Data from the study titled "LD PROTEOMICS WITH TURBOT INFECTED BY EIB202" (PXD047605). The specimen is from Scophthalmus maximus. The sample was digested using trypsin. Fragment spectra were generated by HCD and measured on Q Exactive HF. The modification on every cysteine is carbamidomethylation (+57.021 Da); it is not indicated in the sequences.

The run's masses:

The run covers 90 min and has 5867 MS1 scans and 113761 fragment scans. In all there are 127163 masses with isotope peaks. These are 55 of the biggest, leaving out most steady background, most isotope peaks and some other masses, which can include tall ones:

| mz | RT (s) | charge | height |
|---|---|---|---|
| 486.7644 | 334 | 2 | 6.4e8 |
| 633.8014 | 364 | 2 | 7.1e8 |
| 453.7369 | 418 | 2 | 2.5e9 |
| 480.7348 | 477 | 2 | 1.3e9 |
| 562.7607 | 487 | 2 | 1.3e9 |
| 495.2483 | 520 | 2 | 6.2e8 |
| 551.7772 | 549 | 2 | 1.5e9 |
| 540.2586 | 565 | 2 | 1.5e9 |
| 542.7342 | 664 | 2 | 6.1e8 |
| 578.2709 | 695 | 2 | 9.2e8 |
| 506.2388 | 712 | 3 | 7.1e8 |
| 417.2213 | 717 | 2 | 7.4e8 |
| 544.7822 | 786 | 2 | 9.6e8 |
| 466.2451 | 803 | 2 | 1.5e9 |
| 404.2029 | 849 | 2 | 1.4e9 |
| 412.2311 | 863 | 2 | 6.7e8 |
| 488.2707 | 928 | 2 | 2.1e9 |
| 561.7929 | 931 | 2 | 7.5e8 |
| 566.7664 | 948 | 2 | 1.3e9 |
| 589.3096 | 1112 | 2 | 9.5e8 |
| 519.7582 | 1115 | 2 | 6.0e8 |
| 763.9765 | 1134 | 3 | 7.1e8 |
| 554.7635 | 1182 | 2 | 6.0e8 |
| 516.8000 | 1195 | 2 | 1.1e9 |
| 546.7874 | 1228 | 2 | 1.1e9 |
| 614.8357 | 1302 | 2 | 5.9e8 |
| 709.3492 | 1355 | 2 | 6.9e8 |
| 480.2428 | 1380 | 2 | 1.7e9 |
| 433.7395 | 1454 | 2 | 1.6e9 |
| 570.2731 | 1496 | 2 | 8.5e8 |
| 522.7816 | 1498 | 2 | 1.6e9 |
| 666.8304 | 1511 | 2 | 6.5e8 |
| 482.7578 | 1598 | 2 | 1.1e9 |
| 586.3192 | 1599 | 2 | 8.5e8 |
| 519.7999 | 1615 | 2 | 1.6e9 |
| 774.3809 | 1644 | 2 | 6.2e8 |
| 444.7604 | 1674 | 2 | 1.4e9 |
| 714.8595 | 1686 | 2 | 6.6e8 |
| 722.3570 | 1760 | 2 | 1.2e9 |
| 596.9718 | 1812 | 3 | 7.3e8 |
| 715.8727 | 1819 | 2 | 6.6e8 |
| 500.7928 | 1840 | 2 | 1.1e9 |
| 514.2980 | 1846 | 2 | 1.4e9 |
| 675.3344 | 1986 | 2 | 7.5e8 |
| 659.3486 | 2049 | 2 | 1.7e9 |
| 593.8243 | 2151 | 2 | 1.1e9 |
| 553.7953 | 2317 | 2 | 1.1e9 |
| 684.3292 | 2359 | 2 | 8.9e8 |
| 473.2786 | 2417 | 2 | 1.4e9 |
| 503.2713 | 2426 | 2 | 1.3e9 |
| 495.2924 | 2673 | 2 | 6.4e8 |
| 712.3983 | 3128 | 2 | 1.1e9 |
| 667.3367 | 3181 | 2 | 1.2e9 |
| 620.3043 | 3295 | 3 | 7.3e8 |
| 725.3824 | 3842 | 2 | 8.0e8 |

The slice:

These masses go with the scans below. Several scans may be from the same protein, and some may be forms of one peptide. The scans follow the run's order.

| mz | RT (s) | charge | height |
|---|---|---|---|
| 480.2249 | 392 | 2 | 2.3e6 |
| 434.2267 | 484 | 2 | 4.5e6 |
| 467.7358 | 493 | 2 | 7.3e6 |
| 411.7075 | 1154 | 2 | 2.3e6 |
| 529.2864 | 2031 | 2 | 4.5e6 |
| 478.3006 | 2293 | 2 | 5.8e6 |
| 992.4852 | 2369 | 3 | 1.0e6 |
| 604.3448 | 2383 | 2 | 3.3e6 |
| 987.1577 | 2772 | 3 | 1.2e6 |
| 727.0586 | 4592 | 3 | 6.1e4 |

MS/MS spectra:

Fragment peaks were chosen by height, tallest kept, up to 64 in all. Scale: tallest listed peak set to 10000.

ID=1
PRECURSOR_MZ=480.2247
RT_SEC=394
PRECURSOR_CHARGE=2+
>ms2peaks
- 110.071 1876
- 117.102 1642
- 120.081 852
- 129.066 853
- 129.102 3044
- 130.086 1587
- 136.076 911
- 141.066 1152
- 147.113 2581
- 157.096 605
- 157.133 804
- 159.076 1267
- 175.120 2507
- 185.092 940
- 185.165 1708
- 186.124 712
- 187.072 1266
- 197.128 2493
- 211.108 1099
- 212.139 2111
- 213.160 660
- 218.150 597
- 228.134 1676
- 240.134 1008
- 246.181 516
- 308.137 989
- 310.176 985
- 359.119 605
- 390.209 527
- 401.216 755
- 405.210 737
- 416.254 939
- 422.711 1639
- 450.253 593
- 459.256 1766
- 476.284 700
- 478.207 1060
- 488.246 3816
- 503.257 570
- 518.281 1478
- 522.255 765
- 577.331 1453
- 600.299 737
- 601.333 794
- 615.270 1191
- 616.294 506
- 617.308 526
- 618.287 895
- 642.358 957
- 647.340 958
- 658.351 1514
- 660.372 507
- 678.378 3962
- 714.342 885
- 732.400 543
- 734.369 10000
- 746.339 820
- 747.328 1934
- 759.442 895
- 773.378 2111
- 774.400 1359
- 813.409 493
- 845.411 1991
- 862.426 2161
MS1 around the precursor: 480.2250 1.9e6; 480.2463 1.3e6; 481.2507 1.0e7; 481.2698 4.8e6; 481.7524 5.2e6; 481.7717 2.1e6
Fragment matches: 175.120 y1 +R, 401.216 y3 +PE, 488.246 y4 +S, 601.333 y5 +I, 658.351 y6 +G, 773.378 y7 +D, 187.072 b2 +AD, 359.119 b4 +DG, 159.076 a2
Suggested sequence: ADDGISPER (prob. 0.99)

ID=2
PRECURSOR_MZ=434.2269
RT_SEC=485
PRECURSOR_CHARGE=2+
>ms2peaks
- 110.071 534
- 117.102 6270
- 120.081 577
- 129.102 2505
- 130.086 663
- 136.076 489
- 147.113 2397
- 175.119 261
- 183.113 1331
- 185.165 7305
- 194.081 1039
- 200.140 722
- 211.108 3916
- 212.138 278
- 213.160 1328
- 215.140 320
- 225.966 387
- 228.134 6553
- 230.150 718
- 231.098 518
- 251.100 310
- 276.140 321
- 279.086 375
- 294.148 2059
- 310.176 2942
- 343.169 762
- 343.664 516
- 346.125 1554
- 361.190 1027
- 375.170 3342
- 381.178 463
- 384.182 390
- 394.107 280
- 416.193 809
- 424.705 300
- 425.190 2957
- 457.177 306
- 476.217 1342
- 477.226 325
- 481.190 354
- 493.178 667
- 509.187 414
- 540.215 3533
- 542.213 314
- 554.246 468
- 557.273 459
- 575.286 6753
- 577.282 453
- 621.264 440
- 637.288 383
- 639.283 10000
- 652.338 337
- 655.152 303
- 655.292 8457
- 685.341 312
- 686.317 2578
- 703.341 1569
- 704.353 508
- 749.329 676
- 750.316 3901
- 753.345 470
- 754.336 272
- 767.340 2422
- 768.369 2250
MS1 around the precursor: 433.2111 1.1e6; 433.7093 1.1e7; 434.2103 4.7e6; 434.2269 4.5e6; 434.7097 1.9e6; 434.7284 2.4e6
Fragment matches: 147.113 y1 +K, 310.176 y2 +Y, 554.246 y4 +ED, 655.292 y5 +T, 213.160 b2 +VI, 129.102 y1-18, 130.086 y1-17, 637.288 y5-18, 185.165 a2, 346.125 internal TED, 509.187 internal TEDY, 136.076 imm. Y
Suggested sequence: VITEDYK (prob. 0.80) or other (prob. 0.20)

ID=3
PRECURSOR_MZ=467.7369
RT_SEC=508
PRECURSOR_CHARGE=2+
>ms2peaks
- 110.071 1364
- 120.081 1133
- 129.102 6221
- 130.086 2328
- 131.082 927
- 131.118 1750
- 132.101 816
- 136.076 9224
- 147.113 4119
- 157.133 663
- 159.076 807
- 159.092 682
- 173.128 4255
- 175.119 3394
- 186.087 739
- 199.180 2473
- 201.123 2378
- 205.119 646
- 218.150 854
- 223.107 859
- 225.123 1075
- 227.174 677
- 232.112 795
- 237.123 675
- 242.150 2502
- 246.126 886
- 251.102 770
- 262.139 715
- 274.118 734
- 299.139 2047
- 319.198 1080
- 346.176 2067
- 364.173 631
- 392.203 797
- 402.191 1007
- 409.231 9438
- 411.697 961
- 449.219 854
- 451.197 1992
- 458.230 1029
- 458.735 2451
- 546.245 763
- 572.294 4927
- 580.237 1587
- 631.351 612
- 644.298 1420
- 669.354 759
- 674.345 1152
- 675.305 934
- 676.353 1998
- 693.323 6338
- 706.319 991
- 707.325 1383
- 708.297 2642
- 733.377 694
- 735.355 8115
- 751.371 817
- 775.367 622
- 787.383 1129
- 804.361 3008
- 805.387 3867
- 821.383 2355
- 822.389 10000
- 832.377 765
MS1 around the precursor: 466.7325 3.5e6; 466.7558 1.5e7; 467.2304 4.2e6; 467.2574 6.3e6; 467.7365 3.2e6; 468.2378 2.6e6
Fragment matches: 147.113 y1 +K, 451.197 y4 +SGC, 580.237 y5 +E, 693.323 y6 +L, 821.383 y7 +Q, 242.150 b2 +IQ, 129.102 y1-18, 130.086 y1-17, 804.361 y7-17, 402.191 y7-18^2+, 225.123 b2-17, 458.735 precursor-18^2+
Suggested sequence: IQLESGCK (prob. 0.95)

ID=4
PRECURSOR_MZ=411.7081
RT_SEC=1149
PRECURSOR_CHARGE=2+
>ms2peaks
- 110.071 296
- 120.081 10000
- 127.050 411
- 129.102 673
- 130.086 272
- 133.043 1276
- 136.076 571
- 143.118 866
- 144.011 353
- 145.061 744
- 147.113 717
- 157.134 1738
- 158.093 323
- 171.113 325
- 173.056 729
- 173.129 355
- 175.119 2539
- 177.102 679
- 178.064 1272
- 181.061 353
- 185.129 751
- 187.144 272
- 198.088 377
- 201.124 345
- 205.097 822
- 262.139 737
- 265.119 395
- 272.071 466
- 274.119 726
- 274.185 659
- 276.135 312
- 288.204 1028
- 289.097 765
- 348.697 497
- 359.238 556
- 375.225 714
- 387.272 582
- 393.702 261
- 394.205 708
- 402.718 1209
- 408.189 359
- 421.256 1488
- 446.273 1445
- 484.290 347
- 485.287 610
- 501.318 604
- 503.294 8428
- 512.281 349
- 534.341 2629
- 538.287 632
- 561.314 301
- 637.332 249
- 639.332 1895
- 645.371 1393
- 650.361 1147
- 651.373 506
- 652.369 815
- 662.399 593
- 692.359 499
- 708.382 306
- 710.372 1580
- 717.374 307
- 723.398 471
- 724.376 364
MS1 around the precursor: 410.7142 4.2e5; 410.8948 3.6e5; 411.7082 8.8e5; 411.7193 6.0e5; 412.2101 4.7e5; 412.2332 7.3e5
Fragment matches: 175.119 y1 +R, 288.204 y2 +L, 359.238 y3 +A, 446.273 y4 +S, 503.294 y5 +G, 650.361 y6 +F, 173.056 b2 +DG, 158.093 y1-17, 485.287 y5-18, 145.061 a2, 157.134 internal AL-28, 177.102 internal GF-28, 185.129 internal AL, 205.097 internal GF, 120.081 imm. F
Suggested sequence: DGFGSALR (prob. 0.99)

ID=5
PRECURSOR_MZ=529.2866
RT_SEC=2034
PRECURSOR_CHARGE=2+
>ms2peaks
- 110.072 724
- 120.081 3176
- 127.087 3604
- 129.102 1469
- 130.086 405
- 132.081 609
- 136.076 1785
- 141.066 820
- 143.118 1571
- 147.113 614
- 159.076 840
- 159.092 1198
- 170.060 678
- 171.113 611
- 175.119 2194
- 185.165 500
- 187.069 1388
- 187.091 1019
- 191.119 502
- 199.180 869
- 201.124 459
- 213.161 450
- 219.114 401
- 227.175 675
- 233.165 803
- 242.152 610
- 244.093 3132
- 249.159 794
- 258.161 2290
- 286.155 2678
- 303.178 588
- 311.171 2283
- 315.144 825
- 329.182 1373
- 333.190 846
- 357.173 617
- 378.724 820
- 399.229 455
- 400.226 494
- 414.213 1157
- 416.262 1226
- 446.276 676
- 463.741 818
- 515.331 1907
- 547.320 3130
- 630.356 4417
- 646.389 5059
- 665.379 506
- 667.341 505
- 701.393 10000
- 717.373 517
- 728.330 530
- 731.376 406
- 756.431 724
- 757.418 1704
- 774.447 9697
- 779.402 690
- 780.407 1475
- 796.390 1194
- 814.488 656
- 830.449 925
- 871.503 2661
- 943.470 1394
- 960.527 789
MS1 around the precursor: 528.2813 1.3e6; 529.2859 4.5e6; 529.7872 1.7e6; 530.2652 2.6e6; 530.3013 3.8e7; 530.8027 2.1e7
Fragment matches: 175.119 y1 +R, 303.178 y2 +Q, 416.262 y3 +L, 515.331 y4 +V, 630.356 y5 +D, 701.393 y6 +A, 871.503 y8 +GL, 187.069 b2 +AD, 244.093 b3 +G, 357.173 b4 +L, 159.076 a2, 329.182 a4, 242.152 internal GLA
Suggested sequence: ADGLADVLQR (prob. 0.99)

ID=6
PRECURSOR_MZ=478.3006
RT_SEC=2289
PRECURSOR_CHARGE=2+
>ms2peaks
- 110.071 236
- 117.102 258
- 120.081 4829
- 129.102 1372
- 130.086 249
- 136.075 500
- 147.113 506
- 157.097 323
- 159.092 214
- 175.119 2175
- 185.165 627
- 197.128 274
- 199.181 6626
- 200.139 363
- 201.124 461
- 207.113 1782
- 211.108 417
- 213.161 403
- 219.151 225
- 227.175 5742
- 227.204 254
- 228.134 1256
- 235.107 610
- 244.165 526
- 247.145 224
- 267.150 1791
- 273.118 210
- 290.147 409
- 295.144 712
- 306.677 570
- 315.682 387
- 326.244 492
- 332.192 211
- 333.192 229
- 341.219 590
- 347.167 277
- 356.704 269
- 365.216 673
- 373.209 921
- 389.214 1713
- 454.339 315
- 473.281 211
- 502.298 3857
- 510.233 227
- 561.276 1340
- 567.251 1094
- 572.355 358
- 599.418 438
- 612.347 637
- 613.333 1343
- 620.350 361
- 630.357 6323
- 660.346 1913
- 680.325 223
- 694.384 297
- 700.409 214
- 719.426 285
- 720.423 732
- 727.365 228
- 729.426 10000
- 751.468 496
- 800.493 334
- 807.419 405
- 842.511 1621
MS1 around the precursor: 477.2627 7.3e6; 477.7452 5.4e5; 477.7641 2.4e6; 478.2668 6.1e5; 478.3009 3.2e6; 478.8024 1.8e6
Fragment matches: 175.119 y1 +R, 290.147 y2 +D, 389.214 y3 +V, 502.298 y4 +I, 630.357 y5 +Q, 315.682 y5^2+, 729.426 y6 +V, 365.216 y6^2+, 842.511 y7 +L, 227.175 b2 +LL, 326.244 b3 +V, 273.118 y2-17, 612.347 y5-18, 613.333 y5-17, 306.677 y5-18^2+, 356.704 y6-17^2+, 199.181 a2, 185.165 internal LV-28, 200.139 internal VQ-28, 213.161 internal LV, 228.134 internal VQ, 341.219 internal LVQ
Suggested sequence: LLVQIVDR (prob. 0.99)

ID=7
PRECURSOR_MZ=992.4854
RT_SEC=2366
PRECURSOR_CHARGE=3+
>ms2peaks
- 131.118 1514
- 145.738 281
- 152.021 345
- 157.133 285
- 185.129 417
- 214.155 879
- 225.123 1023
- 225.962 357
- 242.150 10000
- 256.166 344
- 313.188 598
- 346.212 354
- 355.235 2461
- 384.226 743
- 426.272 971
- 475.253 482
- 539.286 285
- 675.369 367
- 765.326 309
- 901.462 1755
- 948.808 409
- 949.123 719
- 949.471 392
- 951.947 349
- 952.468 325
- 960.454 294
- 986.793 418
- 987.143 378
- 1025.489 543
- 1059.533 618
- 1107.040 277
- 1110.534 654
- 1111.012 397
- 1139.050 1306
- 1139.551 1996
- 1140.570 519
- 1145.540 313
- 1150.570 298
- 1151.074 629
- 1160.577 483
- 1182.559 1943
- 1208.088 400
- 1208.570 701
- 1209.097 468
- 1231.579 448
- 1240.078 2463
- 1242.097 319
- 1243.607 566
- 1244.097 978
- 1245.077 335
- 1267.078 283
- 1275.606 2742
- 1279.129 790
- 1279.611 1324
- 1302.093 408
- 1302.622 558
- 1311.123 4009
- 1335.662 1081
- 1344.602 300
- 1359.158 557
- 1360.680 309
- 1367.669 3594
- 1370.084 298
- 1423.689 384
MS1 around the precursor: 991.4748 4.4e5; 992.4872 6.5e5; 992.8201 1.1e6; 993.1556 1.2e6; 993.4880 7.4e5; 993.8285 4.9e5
Fragment matches: 346.212 y3 +QAK, 475.253 y4 +E, 675.369 y6 +SI, 901.462 y8 +PE, 1059.533 y10 +GT, 1160.577 y11 +T, 1360.680 y13 +SL, 1025.489 y18^2+, 1110.534 y20^2+ +GL, 1139.050 y21^2+ +G, 1182.559 y22^2+ +S, 1240.078 y23^2+ +D, 1275.606 y24^2+ +A, 1311.123 y25^2+ +A, 1367.669 y26^2+ +I, 242.150 b2 +IQ, 355.235 b3 +I, 426.272 b4 +A, 1150.570 y22-64^2+, 1231.579 y23-17^2+, 1267.078 y24-17^2+, 1302.093 y25-18^2+, 1302.622 y25-17^2+, 1335.662 y26-64^2+, 1359.158 y26-17^2+, 225.123 b2-17, 1242.097 b24-18^2+, 214.155 a2, 157.133 internal IA-28, 185.129 internal IA, 256.166 internal IAA, 313.188 internal QIA, 384.226 internal QIAA, 1139.551 y21^2+ isotope, 1151.074 y22-64^2+ isotope
Suggested sequence: IQIAADSGGLM[+15.9949]ERPCSLTGTPESIEQAK (prob. 0.99)

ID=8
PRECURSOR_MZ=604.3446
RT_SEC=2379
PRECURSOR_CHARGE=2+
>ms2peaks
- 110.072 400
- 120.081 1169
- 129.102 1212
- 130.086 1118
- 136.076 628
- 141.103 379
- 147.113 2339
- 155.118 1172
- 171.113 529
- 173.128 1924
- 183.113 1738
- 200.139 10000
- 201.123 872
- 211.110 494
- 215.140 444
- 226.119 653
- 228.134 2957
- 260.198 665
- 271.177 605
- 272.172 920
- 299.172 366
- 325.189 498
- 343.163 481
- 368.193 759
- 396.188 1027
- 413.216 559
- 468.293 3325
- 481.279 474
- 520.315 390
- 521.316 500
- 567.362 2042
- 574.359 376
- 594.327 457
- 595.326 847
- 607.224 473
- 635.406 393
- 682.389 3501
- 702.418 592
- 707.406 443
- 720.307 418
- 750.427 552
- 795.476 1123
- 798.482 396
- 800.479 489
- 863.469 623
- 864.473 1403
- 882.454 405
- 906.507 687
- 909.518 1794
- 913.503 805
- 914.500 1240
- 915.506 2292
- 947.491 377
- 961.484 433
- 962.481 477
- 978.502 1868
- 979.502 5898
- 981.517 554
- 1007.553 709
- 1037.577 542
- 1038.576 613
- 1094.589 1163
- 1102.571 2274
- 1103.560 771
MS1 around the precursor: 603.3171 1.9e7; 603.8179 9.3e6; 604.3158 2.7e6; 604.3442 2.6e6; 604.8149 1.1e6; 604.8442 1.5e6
Fragment matches: 272.172 y2 +PR, 468.293 y4 +PV, 567.362 y5 +V, 682.389 y6 +D, 795.476 y7 +L, 909.518 y8 +N, 1037.577 y10 +GA, 1094.589 y11 +G, 171.113 b2 +LG, 228.134 b3 +G, 299.172 b4 +A, 413.216 b5 +N, 396.188 b5-17, 200.139 a3, 271.177 a4, 343.163 internal NLD, 1038.576 y10 isotope
Suggested sequence: LGGANLDVPVPR (prob. 0.99)

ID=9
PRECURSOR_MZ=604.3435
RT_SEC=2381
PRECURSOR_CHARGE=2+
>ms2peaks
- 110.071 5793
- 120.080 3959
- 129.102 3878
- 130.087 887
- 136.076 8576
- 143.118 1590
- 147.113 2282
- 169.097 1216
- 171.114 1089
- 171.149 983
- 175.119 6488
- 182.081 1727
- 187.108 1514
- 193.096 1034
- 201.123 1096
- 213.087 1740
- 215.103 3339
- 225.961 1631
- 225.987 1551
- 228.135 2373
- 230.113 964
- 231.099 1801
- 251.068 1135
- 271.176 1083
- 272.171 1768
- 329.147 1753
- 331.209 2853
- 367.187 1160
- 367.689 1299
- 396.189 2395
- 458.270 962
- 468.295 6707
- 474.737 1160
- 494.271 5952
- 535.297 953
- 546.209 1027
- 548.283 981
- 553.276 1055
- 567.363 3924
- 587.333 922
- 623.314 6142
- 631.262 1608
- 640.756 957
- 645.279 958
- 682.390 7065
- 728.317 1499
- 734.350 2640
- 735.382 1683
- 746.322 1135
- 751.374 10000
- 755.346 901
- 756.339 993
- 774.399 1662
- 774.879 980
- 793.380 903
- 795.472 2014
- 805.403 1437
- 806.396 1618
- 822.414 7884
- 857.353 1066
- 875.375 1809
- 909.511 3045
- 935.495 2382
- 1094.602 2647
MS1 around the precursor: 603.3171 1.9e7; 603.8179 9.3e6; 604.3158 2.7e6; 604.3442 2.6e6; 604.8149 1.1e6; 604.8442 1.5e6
Same precursor as scan 8 and at about the same time. The peaks in common include that scan's b3, y2, y4, y5, y6, y7, y8 and y11.
Fragment matches: 175.119 y1 +R, 272.171 y2 +P, 468.295 y4 +PV, 567.363 y5 +V, 682.390 y6 +D, 795.472 y7 +L, 909.511 y8 +N, 1094.602 y11 +GGA, 171.114 b2 +LG, 228.135 b3 +G, 396.189 b5-17, 623.314 b7-18, 143.118 a2
Suggested sequence: LGGANLDVPVPR (prob. 0.99)
Further peaks fit a co-eluting peptide: VDATEETELAQEYGVR, charge 3, m/z 603.95; its peaks: 215.103 b2, 331.209 y3, 494.271 y4, 645.279 b6, 746.322 b7, 751.374 y6, 822.414 y7, 935.495 y8

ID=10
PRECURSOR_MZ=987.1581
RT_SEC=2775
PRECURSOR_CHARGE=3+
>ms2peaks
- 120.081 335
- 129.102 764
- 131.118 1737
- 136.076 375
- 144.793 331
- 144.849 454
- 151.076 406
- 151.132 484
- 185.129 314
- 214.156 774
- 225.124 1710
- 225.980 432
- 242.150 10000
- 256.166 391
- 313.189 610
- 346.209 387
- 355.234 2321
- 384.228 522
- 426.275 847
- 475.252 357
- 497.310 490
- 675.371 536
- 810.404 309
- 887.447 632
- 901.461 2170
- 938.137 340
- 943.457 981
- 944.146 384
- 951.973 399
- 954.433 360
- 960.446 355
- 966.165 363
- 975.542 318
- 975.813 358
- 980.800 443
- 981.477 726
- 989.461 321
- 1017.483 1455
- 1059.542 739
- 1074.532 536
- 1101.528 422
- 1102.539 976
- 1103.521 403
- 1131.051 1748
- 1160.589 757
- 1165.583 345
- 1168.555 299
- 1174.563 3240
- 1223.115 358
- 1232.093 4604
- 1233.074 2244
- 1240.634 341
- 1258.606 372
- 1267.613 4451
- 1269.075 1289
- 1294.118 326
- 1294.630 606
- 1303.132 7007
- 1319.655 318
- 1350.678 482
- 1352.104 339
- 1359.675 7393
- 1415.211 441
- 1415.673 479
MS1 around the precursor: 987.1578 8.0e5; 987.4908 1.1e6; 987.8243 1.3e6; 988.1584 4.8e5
Relative to scan 7, this peptide measures about 15.98 Da lighter. Recurring here: that scan's b3, b4, y3, y4, y6, y8, y10 and y11. Moved by the same mass, divided by the ion's charge: scan 7's y18^2+ to 1017.483, y20^2+ to 1102.539, y21^2+ to 1131.051, y22^2+ to 1174.563, y23^2+ to 1232.093.
Fragment matches: 346.209 y3 +QAK, 475.252 y4 +E, 675.371 y6 +SI, 901.461 y8 +PE, 1059.542 y10 +GT, 1160.589 y11 +T, 887.447 y16^2+, 951.973 y17^2+ +E, 1017.483 y18^2+ +M, 1102.539 y20^2+ +GL, 1131.051 y21^2+ +G, 1174.563 y22^2+ +S, 1232.093 y23^2+ +D, 1267.613 y24^2+ +A, 1303.132 y25^2+ +A, 1359.675 y26^2+ +I, 242.150 b2 +IQ, 355.234 b3 +I, 426.275 b4 +A, 497.310 b5 +A, 129.102 y1-18, 943.457 y17-17^2+, 1165.583 y22-18^2+, 1258.606 y24-18^2+, 1294.118 y25-18^2+, 1350.678 y26-18^2+, 225.124 b2-17, 1168.555 b12-18, 214.156 a2, 981.477 precursor-17^3+, 185.129 internal IA, 256.166 internal IAA, 313.189 internal QIA, 384.228 internal QIAA, 1294.630 y25-18^2+ isotope
Suggested sequence: IQIAADSGGLMERPCSLTGTPESIEQAK (prob. 0.99)

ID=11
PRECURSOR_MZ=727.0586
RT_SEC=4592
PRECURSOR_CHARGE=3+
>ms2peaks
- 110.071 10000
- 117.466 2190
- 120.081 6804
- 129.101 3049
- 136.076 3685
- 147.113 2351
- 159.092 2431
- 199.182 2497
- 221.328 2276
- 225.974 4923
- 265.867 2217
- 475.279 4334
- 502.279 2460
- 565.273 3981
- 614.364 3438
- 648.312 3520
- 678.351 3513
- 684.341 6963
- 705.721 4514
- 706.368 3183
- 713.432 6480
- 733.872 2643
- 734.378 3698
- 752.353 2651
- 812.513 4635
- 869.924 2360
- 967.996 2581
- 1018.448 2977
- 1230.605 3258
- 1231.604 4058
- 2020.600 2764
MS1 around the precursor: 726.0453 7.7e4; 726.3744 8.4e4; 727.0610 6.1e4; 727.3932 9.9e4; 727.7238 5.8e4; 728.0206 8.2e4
Fragment matches: 614.364 y6, 713.432 y7 +V, 812.513 y8 +V, 475.279 y9^2+ +H, 1018.448 b8, 1230.605 b10 +IV, 684.341 b11^2+ +H, 733.872 b12^2+ +V, 705.721 precursor-64^3+, 110.071 imm. H, 734.378 b12^2+ isotope, 1231.604 b10 isotope
Suggested sequence: DDIM[+15.9949]RLEEIVHVVIATPGR (prob. 0.90)

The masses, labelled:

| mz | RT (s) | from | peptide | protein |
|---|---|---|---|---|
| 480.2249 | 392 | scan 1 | ADDGISPER | K Homology domain-containing protein (A0A8D3DH57) |
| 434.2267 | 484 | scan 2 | VITEDYK (uncertain) | K Homology domain-containing protein (A0A8D3DH57), if the peptide is right |
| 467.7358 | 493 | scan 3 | IQLESGCK | K Homology domain-containing protein (A0A8D3DH57) |
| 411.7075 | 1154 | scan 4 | DGFGSALR | K Homology domain-containing protein (A0A8D3DH57) |
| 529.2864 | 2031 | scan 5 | ADGLADVLQR | K Homology domain-containing protein (A0A8D3DH57) |
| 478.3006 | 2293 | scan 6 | LLVQIVDR | K Homology domain-containing protein (A0A8D3DH57) |
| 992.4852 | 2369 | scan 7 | IQIAADSGGLM[+15.9949]ERPCSLTGTPESIEQAK | K Homology domain-containing protein (A0A8D3DH57) |
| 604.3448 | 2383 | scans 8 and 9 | LGGANLDVPVPR | K Homology domain-containing protein (A0A8D3DH57) |
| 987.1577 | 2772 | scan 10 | IQIAADSGGLMERPCSLTGTPESIEQAK | K Homology domain-containing protein (A0A8D3DH57) |
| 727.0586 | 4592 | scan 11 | DDIM[+15.9949]RLEEIVHVVIATPGR | a variant or close relative of RNA helicase (A0A6A4RPG7) |

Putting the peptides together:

- Scans 1, 3, 4, 5, 6, 7, 8, 9 and 10: 7 peptides of K Homology domain-containing protein (LOC118313842, A0A8D3DH57). These scans cover residues 19-28, 106-141, 143-150, 253-264, 293-301 and 330-337 of its 555 residues. Scan 2 may belong here too.